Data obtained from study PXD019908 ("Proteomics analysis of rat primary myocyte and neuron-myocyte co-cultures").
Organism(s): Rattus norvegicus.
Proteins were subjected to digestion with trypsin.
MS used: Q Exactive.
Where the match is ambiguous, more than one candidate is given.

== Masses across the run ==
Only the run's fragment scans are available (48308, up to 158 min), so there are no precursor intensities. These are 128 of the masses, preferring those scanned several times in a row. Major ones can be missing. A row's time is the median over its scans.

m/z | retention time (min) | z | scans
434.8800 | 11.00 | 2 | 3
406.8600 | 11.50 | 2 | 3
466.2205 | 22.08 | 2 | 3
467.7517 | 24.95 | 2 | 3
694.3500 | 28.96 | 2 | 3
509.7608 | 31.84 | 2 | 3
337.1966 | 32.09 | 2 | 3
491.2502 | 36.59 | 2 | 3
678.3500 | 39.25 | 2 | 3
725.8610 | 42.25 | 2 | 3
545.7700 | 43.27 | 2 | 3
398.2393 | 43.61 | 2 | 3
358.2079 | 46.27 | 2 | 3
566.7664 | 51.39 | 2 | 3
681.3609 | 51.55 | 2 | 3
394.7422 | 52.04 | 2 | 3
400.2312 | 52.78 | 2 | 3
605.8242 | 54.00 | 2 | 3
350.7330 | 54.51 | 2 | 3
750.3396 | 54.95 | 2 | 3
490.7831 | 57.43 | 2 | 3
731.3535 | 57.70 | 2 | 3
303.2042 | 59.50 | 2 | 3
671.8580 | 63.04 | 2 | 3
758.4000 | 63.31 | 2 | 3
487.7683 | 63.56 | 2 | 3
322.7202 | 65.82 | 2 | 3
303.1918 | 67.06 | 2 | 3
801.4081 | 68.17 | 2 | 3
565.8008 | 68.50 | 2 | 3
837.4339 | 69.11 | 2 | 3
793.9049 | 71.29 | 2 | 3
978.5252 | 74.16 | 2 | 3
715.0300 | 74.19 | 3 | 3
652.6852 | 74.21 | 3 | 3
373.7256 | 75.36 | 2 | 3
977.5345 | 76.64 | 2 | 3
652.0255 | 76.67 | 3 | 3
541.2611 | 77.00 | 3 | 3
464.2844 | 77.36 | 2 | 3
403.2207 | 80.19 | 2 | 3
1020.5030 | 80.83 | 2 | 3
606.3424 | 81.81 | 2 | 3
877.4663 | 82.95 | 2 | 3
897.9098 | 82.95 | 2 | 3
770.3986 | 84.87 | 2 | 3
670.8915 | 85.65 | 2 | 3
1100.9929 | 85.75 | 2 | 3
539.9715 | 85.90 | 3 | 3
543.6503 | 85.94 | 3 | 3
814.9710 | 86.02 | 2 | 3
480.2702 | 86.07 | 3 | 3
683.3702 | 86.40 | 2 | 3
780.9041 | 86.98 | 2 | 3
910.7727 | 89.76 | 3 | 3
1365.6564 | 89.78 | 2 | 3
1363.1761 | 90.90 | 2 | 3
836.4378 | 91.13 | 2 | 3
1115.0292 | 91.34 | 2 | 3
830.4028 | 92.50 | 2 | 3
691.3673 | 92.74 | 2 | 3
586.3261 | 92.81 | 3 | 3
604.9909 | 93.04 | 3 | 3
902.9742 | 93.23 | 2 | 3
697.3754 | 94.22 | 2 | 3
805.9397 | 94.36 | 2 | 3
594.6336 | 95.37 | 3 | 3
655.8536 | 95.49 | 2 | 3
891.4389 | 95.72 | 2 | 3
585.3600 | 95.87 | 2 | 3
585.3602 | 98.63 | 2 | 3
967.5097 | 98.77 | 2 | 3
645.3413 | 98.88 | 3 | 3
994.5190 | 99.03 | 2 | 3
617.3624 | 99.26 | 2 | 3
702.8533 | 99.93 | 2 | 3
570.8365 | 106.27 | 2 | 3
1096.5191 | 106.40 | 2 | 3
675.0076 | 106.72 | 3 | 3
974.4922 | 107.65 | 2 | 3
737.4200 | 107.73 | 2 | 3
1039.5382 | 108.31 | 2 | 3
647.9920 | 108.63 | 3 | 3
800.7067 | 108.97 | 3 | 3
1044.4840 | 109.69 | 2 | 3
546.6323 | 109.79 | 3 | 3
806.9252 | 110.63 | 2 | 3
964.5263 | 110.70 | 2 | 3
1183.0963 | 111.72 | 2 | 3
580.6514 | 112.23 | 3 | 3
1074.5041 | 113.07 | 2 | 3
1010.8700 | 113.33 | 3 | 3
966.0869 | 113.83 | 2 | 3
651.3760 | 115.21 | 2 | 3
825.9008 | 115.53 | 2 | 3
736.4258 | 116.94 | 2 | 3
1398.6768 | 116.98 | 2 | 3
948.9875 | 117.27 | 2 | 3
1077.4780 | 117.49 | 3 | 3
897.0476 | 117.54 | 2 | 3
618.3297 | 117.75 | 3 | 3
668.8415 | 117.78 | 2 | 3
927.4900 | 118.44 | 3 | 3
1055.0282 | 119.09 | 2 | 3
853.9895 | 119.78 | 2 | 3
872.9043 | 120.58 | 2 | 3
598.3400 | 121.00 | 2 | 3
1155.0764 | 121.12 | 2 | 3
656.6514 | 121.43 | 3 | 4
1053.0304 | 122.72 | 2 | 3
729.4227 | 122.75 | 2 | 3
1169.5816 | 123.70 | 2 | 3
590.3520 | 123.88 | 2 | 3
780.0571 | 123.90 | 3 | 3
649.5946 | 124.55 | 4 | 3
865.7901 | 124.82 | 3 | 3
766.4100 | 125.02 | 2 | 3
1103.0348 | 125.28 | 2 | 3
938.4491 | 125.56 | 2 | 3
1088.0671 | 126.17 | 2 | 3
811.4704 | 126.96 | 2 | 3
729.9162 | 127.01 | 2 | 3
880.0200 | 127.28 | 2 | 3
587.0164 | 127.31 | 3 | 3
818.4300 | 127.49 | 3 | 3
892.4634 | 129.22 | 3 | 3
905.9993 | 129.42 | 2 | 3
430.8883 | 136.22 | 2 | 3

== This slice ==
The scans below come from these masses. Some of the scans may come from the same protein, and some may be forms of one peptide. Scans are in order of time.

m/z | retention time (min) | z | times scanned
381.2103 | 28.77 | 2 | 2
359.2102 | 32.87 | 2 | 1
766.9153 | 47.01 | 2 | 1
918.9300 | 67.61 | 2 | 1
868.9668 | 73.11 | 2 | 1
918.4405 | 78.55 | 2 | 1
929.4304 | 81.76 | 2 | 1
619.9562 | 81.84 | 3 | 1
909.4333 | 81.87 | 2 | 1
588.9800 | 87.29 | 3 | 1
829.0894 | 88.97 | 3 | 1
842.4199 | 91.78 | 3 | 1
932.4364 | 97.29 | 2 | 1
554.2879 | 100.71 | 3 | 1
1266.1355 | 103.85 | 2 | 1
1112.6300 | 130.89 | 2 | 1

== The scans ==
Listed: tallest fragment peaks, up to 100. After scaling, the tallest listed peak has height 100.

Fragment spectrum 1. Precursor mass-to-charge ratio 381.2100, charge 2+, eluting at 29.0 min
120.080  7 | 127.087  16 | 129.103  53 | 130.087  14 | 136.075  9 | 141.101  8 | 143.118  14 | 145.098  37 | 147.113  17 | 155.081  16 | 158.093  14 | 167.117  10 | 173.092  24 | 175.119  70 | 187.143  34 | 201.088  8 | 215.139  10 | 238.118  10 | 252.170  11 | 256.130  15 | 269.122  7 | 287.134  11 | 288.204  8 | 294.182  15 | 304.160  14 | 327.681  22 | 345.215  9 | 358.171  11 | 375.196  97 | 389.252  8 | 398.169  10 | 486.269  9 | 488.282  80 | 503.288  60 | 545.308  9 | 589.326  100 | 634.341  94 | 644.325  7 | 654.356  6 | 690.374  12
Annotated peaks:
ion	m/z
y1 +R	175.119
y2 +E	304.160
y3 +A	375.196
y4 +L	488.282
y5 +T	589.326
y6 +T	690.374
b2 +AT	173.092
y1-NH3	158.093
y2-NH3	287.134
y3-NH3	358.171
b2-H2O	155.081
b3-H2O	256.130
a2	145.098
TL-CO internal	187.143
AE internal	201.088
TL internal	215.139
Call: ATTLAER - 0.99

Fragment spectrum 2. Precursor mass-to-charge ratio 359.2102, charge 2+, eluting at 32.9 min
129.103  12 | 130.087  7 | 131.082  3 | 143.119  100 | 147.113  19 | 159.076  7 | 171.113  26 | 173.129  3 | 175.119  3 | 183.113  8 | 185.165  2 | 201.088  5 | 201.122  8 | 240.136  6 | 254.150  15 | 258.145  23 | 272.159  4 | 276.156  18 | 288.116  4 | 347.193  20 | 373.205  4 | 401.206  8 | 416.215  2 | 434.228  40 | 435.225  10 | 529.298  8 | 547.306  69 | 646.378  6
Annotated peaks:
ion	m/z
y1 +K	147.113
y2 +E	276.156
y3 +A	347.193
y4 +S	434.228
y5 +L	547.306
y6 +V	646.378
b2 +AV	171.113
y1-H2O	129.103
y1-NH3	130.087
y2-H2O	258.145
y4-H2O	416.215
y5-H2O	529.298
a2	143.119
SA-CO internal	131.082
SA internal	159.076
LS-CO internal	173.129
LS-H2O internal	183.113
AE internal	201.088
LS internal	201.122
LSA-H2O internal	254.150
LSA internal	272.159
LSAE internal	401.206
Call: AVLSAEK - 0.99

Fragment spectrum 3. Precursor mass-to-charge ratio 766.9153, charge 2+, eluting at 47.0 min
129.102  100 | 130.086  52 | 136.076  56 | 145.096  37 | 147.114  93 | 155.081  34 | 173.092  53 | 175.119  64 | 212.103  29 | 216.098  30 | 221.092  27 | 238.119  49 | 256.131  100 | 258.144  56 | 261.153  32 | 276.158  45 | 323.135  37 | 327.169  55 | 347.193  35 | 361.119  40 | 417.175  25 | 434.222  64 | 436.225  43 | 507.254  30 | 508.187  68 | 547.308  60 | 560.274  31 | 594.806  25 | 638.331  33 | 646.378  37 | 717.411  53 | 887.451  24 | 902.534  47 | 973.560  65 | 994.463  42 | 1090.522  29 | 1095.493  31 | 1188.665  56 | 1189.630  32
Relative to scan 2, the neutral mass is about 815.41 Da heavier. Shared peaks include scan 2's y1, y2, y3, y4, y5 and y6.
Annotated peaks:
ion	m/z
y1 +K	147.114
y2 +E	276.158
y3 +A	347.193
y4 +S	434.222
y5 +L	547.308
y6 +V	646.378
y7 +A	717.411
y8 +K(cam)	902.534
y9 +A	973.560
y11 +SQ	1188.665
b2 +AT	173.092
b6	560.274
b9 +AK(cam)A	887.451
y1-H2O	129.102
y1-NH3	130.086
y2-H2O	258.144
b2-H2O	155.081
b3-H2O	256.131
b4-H2O	327.169
a2	145.096
SQ internal	216.098
Call: ATTASQAK(cam)AVLSAEK - 0.90

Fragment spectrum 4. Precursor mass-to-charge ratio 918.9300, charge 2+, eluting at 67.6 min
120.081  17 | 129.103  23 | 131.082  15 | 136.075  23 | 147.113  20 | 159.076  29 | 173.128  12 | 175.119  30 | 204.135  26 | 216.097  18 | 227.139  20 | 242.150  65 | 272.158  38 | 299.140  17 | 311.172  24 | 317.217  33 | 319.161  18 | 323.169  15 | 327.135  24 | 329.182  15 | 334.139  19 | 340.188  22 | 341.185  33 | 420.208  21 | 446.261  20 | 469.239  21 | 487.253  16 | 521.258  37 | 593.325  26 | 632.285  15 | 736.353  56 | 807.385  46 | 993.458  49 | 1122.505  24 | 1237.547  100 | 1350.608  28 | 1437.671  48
Annotated peaks:
ion	m/z
y1 +K	147.113
y2 +G	204.135
y3 +D	319.161
y4 +T	420.208
y5 +T	521.258
y7 +SQ	736.353
y8 +A	807.385
y9 +W	993.458
y10 +E	1122.505
y11 +N(deam)	1237.547
y12 +I	1350.608
y13 +S	1437.671
b2 +SA	159.076
b3 +L	272.158
b5 +QS	487.253
y1-H2O	129.103
y6-NH3	632.285
b5-H2O	469.239
a2	131.082
QS internal	216.097
LQ internal	242.150
LQS-H2O internal	311.172
LQS internal	329.182
Call: SALQSIN(deam)EWASQTTDGK - 0.99

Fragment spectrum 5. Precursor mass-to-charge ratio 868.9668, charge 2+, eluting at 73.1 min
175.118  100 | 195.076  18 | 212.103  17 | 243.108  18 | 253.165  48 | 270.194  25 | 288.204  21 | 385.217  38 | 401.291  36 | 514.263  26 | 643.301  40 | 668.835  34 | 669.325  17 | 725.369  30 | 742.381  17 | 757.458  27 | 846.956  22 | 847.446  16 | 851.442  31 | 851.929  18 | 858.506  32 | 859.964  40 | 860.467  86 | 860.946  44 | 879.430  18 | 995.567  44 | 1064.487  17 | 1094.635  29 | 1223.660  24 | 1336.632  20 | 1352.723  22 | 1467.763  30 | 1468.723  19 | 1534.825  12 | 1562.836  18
Annotated peaks:
ion	m/z
y1 +R	175.118
y2 +L	288.204
y3 +L	401.291
y7	757.458
y8 +T	858.506
y9 +H	995.567
y10 +V	1094.635
y11 +E	1223.660
y12 +E	1352.723
y13 +D	1467.763
b2 +LR	270.194
b3 +D	385.217
b4 +E	514.263
b5 +E	643.301
b6 +V	742.381
b7 +H	879.430
b12	1336.632
b12²⁺	668.835
b13²⁺ +L	725.369
b14 +L	1562.836
b2-NH3	253.165
a7	851.442
a14	1534.825
parent-H2O²⁺	859.964
parent-NH3²⁺	860.467
Call: LRDEEVHTGLGELLR - 0.99

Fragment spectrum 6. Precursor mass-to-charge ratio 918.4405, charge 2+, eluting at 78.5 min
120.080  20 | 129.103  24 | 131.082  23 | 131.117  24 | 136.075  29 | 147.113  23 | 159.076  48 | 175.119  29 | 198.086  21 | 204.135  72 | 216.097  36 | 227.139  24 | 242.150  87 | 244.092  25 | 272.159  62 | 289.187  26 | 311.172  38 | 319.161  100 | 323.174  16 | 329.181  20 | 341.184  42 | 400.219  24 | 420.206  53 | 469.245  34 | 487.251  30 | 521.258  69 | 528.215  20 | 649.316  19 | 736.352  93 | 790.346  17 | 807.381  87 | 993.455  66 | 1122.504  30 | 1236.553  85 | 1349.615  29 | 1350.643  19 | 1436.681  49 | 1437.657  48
Against scan 4, the neutral mass is about 0.98 Da lighter. Shared peaks include scan 4's y2, y3, y4, y5, y7, y8, y9 and y10. Shifted by that mass: that scan's y11 to 1236.553, y12 to 1349.615, y13 to 1436.681.
Annotated peaks:
ion	m/z
y1 +K	147.113
y2 +G	204.135
y3 +D	319.161
y4 +T	420.206
y5 +T	521.258
y6 +Q	649.316
y7 +S	736.352
y8 +A	807.381
y9 +W	993.455
y10 +E	1122.504
y11 +N	1236.553
y12 +I	1349.615
y13 +S	1436.681
b2 +SA	159.076
b3 +L	272.159
b4 +Q	400.219
b5 +S	487.251
y1-H2O	129.103
y8-NH3	790.346
b5-H2O	469.245
a2	131.082
QS-H2O internal	198.086
QS internal	216.097
LQ internal	242.150
NE internal	244.092
LQS-H2O internal	311.172
LQS internal	329.181
Call: SALQSINEWASQTTDGK - 0.99

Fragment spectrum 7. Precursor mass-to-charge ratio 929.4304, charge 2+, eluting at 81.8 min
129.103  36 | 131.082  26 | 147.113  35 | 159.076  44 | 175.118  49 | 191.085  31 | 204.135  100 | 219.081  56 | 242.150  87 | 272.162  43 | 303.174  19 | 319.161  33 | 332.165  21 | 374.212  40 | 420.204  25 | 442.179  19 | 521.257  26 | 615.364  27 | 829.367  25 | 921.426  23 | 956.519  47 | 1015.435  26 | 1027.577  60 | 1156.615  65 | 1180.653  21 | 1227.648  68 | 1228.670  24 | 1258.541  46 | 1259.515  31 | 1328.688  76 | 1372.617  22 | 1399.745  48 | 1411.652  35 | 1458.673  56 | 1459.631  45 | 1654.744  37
Annotated peaks: nothing assigned
Call: none found

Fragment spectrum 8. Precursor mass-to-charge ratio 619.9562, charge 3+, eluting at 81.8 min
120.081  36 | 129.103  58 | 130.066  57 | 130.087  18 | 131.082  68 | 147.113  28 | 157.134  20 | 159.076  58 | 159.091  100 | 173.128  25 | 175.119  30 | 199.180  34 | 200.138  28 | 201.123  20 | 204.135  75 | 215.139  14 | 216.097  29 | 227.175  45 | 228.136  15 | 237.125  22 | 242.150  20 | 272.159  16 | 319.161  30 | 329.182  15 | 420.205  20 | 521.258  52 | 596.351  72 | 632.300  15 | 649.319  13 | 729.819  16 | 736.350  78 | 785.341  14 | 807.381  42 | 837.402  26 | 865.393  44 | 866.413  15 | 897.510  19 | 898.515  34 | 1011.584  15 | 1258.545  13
Against scan 6, this peptide measures about 21.98 Da heavier. Shared peaks include that scan's y1, y2, y3, y4, y5, y6, y7 and y8. Moved by the same mass: that scan's y11 to 1258.545.
Annotated peaks:
ion	m/z
y1 +K	147.113
y2 +G	204.135
y3 +D	319.161
y4 +T	420.205
y5 +T	521.258
y6 +Q	649.319
y7 +S	736.350
y8 +A	807.381
y11 +NE(na)W	1258.545
y13²⁺ +SI	729.819
b2 +SA	159.076
b3 +L	272.159
b8	865.393
y1-H2O	129.103
y1-NH3	130.087
y6-NH3	632.300
y14-NH3²⁺	785.341
a2	131.082
a8	837.402
SI-CO internal	173.128
IN-CO internal	200.138
SI internal	201.123
QS internal	216.097
IN internal	228.136
LQ internal	242.150
LQS internal	329.182
imm W	159.091
Call: SALQSINEWASQTTDGK and a sodium ion in place of a proton (+21.982 Da), position not fixed by the fragments - 0.90

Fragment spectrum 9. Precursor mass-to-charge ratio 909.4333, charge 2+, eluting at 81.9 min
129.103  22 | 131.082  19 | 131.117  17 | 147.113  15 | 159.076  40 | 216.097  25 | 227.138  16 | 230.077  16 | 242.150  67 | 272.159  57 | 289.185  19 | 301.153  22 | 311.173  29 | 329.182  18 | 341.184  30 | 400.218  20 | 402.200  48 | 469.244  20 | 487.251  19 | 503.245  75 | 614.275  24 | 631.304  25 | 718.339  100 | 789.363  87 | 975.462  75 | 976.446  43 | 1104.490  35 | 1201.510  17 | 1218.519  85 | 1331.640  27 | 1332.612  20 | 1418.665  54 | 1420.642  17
Relative to scan 6, this peptide measures about 18.01 Da lighter. Recurring here: that scan's b2, b3, b4, b5 and y1. Moved by the same mass: scan 6's y3 to 301.153, y4 to 402.200, y5 to 503.245, y6 to 631.304, y7 to 718.339.
Annotated peaks:
ion	m/z
y1 +K	147.113
y3 +D(-h2o)G	301.153
y4 +T	402.200
y5 +T	503.245
y6 +Q	631.304
y7 +S	718.339
y8 +A	789.363
y9 +W	975.462
y10 +E	1104.490
y11 +N	1218.519
y12 +I	1331.640
y13 +S	1418.665
b2 +SA	159.076
b3 +L	272.159
b4 +Q	400.218
b5 +S	487.251
y1-H2O	129.103
y6-NH3	614.275
y11-NH3	1201.510
b5-H2O	469.244
a2	131.082
QS internal	216.097
LQ internal	242.150
LQS-H2O internal	311.173
LQS internal	329.182
Call: SALQSINEWASQTTD(-h2o)GK - 0.85

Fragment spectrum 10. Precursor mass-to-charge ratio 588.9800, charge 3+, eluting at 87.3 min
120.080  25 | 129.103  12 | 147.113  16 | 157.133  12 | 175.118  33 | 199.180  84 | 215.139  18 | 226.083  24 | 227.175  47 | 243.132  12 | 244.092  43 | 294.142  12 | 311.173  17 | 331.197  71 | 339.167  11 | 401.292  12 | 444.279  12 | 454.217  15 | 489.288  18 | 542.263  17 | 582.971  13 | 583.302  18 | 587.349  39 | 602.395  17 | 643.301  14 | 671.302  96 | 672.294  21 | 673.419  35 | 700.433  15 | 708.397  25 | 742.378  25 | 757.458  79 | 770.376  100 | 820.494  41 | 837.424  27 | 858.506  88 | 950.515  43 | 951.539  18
Against scan 5, this peptide measures about 28.00 Da heavier. Shared peaks include scan 5's y1, y3, y7 and y8. Shifted by that mass: scan 5's b4 to 542.263, b5 to 671.302, b6 to 770.376.
Annotated peaks:
ion	m/z
y1 +R	175.118
y3 +LL	401.292
y5 +GE	587.349
y6 +L	700.433
y7 +G	757.458
y8 +T	858.506
b4	542.263
b5 +E	671.302
b6 +V	770.376
b7²⁺ +H	454.217
y9-H2O²⁺	489.288
a6	742.378
parent-H2O³⁺	582.971
parent-NH3³⁺	583.302
LL-CO internal	199.180
EL-CO internal	215.139
LL internal	227.175
EL internal	243.132
Call: (fo)-LRDEEVHTGLGELLR - 0.80

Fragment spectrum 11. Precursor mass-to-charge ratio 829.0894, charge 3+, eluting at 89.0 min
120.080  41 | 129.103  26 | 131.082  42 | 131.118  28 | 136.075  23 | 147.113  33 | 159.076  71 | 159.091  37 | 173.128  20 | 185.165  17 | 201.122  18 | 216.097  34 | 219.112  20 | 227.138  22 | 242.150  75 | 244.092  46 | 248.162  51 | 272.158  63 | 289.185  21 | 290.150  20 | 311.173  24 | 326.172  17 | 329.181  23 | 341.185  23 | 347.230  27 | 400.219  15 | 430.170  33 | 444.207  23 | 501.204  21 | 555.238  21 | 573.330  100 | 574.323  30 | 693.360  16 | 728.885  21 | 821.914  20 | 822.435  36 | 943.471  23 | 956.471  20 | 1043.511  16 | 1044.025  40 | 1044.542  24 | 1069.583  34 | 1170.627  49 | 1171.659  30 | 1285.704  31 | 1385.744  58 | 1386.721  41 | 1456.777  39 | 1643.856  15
Compared with scan 9, this peptide measures about 667.39 Da heavier. Recurring here: scan 9's b2, b3, b4 and y1. Shifted by that mass: scan 9's y4 to 1069.583 (y10 here), y5 to 1170.627 (y11 here), y7 to 1385.744 (y13 here), y8 to 1456.777 (y14 here).
Annotated peaks:
ion	m/z
y1 +K	147.113
y2 +T	248.162
y3 +V	347.230
y5 +PE	573.330
y10	1069.583
y11 +T	1170.627
y13 +SQ	1385.744
y13²⁺	693.360
y14 +A	1456.777
y14²⁺	728.885
y15²⁺ +W	821.914
y17²⁺ +NE	943.471
y19²⁺ +SI	1043.511
b2 +SA	159.076
b3 +L	272.158
b4 +Q	400.219
y1-H2O	129.103
a2	131.082
SI-CO internal	173.128
SI internal	201.122
QS internal	216.097
LQ internal	242.150
NE internal	244.092
LQS-H2O internal	311.173
PEV internal	326.172
LQS internal	329.181
NEW internal	430.170
SINE internal	444.207
imm W	159.091
Call: SALQSINEWASQTTD(-h2o)GKLPEVTK - 0.80; SALQSINEWASQTT(-h2o)DGKLPEVTK - 0.05
These differ only in where the modification sits.

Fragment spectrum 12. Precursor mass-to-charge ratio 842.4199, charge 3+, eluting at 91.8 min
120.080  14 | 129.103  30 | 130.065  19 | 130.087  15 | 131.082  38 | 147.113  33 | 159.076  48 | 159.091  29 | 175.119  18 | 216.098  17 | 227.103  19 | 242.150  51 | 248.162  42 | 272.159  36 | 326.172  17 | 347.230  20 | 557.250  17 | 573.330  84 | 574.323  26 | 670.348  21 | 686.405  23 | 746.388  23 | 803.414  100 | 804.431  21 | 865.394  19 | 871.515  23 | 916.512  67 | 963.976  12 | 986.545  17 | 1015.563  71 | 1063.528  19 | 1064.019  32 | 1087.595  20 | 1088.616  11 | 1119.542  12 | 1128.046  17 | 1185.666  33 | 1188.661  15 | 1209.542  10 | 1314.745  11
Relative to scan 8, this peptide measures about 667.39 Da heavier. The peaks in common include that scan's b2, b3, b8 and y1. Moved by the same mass, divided by the ion's charge: that scan's y2 to 871.515 (y8 here), y3 to 986.545 (y9 here), y4 to 1087.595 (y10 here), y5 to 1188.661 (y11 here), y13²⁺ to 1063.528 (y19²⁺ here).
Annotated peaks:
ion	m/z
y1 +K	147.113
y2 +T	248.162
y3 +V	347.230
y5 +PE	573.330
y6 +L	686.405
y8 +GK	871.515
y9 +D	986.545
y10 +T	1087.595
y11 +T	1188.661
y19²⁺	1063.528
b2 +SA	159.076
b3 +L	272.159
b8	865.394
b11 +WAS	1209.542
y1-H2O	129.103
y1-NH3	130.087
a2	131.082
QS internal	216.098
PE internal	227.103
LQ internal	242.150
PEV internal	326.172
imm W	159.091
Call: SALQSINEWASQTTDGKLPEVTK plus a sodium ion in place of a proton (+21.982 Da), site not determined - 0.90

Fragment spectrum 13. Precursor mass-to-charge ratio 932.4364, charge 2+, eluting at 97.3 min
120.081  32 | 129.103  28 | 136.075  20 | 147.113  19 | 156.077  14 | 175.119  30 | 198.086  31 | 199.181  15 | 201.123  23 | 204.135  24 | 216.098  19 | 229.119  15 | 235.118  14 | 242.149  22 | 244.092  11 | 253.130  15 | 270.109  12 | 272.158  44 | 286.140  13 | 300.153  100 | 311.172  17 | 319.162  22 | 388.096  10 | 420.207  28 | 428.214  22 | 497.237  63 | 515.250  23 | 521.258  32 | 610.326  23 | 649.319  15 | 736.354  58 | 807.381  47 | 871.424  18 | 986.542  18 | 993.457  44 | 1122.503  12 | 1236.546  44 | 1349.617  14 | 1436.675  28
Relative to scan 6, the neutral mass is about 27.99 Da heavier. The peaks in common include that scan's y6, y7, y8, y9, y10, y11, y12 and y13. Shifted by that mass: scan 6's b3 to 300.153, b4 to 428.214, b5 to 515.250.
Annotated peaks:
ion	m/z
y1 +K	147.113
y2 +G	204.135
y3 +D	319.162
y4 +T	420.207
y5 +T	521.258
y6 +Q	649.319
y7 +S	736.354
y8 +A	807.381
y9 +W	993.457
y9²⁺	497.237
y10 +E	1122.503
y11 +N	1236.546
y12 +I	1349.617
y13 +S	1436.675
b3 +(fo)-SAL	300.153
b4 +Q	428.214
b5 +S	515.250
b8 +INE	871.424
y1-H2O	129.103
b6-H2O	610.326
a3	272.158
QS-H2O internal	198.086
SI internal	201.123
QS internal	216.098
LQ internal	242.149
NE internal	244.092
Call: (fo)-SALQSINEWASQTTDGK - 0.85

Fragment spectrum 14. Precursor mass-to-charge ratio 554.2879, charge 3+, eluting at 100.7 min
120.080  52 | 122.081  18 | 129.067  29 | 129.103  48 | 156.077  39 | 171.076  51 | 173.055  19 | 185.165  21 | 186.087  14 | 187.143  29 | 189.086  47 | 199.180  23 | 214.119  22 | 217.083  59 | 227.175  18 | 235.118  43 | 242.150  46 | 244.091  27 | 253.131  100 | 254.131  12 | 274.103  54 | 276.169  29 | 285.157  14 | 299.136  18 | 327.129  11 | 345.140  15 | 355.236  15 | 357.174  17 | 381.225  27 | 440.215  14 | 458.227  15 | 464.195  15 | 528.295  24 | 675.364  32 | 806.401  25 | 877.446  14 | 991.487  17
Annotated peaks:
ion	m/z
y1 +H	156.077
y2 +P	253.131
y3 +K	381.225
y4 +F	528.295
y5 +F	675.364
y6 +M	806.401
y7 +A	877.446
y8 +N	991.487
b2 +TD	217.083
b3 +G	274.103
b4 +A	345.140
b5 +L	458.227
y2-H2O	235.118
b4-H2O	327.129
b5-H2O	440.215
a2	189.086
GA internal	129.067
DG internal	173.055
NA internal	186.087
LL-CO internal	199.180
VN internal	214.119
LL internal	227.175
GAL internal	242.150
DGA internal	244.091
FK internal	276.169
VNA internal	285.157
GALL internal	355.236
NAMF internal	464.195
imm F	120.080
Call: TDGALLVNAMFFKPH - 0.99

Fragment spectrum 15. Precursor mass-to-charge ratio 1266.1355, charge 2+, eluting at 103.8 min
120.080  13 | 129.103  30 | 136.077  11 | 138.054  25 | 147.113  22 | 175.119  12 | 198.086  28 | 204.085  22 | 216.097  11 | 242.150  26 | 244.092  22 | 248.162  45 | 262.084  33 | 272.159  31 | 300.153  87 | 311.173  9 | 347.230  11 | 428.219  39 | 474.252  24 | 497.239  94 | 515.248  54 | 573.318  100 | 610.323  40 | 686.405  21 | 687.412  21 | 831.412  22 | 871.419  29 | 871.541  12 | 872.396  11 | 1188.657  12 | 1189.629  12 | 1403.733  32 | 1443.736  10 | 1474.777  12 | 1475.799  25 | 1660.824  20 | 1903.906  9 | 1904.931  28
Relative to scan 13, the neutral mass is about 667.40 Da heavier. Recurring here: that scan's b3, b4, b5, b8 and y1. Moved by the same mass: that scan's y2 to 871.541 (y8 here), y5 to 1188.657 (y11 here), y7 to 1403.733 (y13 here), y8 to 1474.777 (y14 here), y9 to 1660.824 (y15 here).
Annotated peaks:
ion	m/z
y1 +K	147.113
y2 +T	248.162
y3 +V	347.230
y5 +PE	573.318
y6 +L	686.405
y8 +GK	871.541
y11 +TTD	1188.657
y13 +SQ	1403.733
y14 +A	1474.777
y15 +W	1660.824
y17 +NE	1903.906
b3 +(fo)-SAL	300.153
b4 +Q	428.219
b5 +S	515.248
b8 +INE	871.419
y1-H2O	129.103
b5-H2O	497.239
b6-H2O	610.323
a3	272.159
QS-H2O internal	198.086
QS internal	216.097
LQ internal	242.150
NE internal	244.092
Call: (fo)-SALQSINEWASQTTDGKLPEVTK - 0.90

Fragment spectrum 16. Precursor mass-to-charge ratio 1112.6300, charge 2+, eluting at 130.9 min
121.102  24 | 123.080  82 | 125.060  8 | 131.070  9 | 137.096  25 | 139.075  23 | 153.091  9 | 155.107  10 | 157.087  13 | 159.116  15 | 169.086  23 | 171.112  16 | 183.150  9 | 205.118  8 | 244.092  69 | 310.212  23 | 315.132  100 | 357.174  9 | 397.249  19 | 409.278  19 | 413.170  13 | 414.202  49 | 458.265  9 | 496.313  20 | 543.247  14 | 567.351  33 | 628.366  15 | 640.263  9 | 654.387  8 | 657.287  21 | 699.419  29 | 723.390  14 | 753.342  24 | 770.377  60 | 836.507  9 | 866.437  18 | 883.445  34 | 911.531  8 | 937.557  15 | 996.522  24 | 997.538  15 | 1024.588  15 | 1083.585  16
Annotated peaks:
ion	m/z
y2 +VS	205.118
b2 +DQ	244.092
b3 +A	315.132
b4 +V	414.202
b5 +E	543.247
b6 +N	657.287
b7 +I	770.377
b8 +L	883.445
b9 +L	996.522
b10 +S	1083.585
b6-NH3	640.263
b7-NH3	753.342
b8-NH3	866.437
AV internal	171.112
PLV internal	310.212
SPLV internal	397.249
PLVVAS internal	567.351
Call: DQAVENILLSPLVVASSLGLVS - 0.90

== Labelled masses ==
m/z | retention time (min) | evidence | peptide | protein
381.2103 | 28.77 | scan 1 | ATTLAER | Serpinh1
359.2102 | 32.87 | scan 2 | AVLSAEK | Serpinh1 (or a close relative)
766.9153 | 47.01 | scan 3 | ATTASQAK(cam)AVLSAEK | Serpinh1
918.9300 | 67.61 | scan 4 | SALQSIN(deam)EWASQTTDGK | Serpinh1
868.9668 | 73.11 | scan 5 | LRDEEVHTGLGELLR | a variant or close relative of Serpinh1
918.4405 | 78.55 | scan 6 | SALQSINEWASQTTDGK | Serpinh1
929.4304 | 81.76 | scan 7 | no label | -
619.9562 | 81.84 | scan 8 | SALQSINEWASQTTDGK and a sodium ion in place of a proton (+21.982 Da), position not fixed by the fragments | Serpinh1
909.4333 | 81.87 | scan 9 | SALQSINEWASQTTD(-h2o)GK | Serpinh1
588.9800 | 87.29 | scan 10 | (fo)-LRDEEVHTGLGELLR (uncertain) | a variant or close relative of Serpinh1, if the peptide is right
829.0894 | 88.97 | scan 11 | SALQSINEWASQTTD(-h2o)GKLPEVTK (site uncertain) | Serpinh1
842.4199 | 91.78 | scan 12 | SALQSINEWASQTTDGKLPEVTK with a sodium ion in place of a proton (+21.982 Da); the site is not settled | Serpinh1
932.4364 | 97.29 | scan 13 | (fo)-SALQSINEWASQTTDGK | Serpinh1
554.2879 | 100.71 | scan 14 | TDGALLVNAMFFKPH | Serpinh1
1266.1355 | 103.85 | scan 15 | (fo)-SALQSINEWASQTTDGKLPEVTK | Serpinh1
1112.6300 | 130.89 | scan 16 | DQAVENILLSPLVVASSLGLVS | Serpinh1

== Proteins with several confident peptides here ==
- Scans 1, 2, 3, 4, 5, 6, 8, 9, 11, 12, 13, 14, 15 and 16: 8 peptides of Serpin H1 (Serpinh1, P29457) or of its close relatives. Scan 10 may belong here too.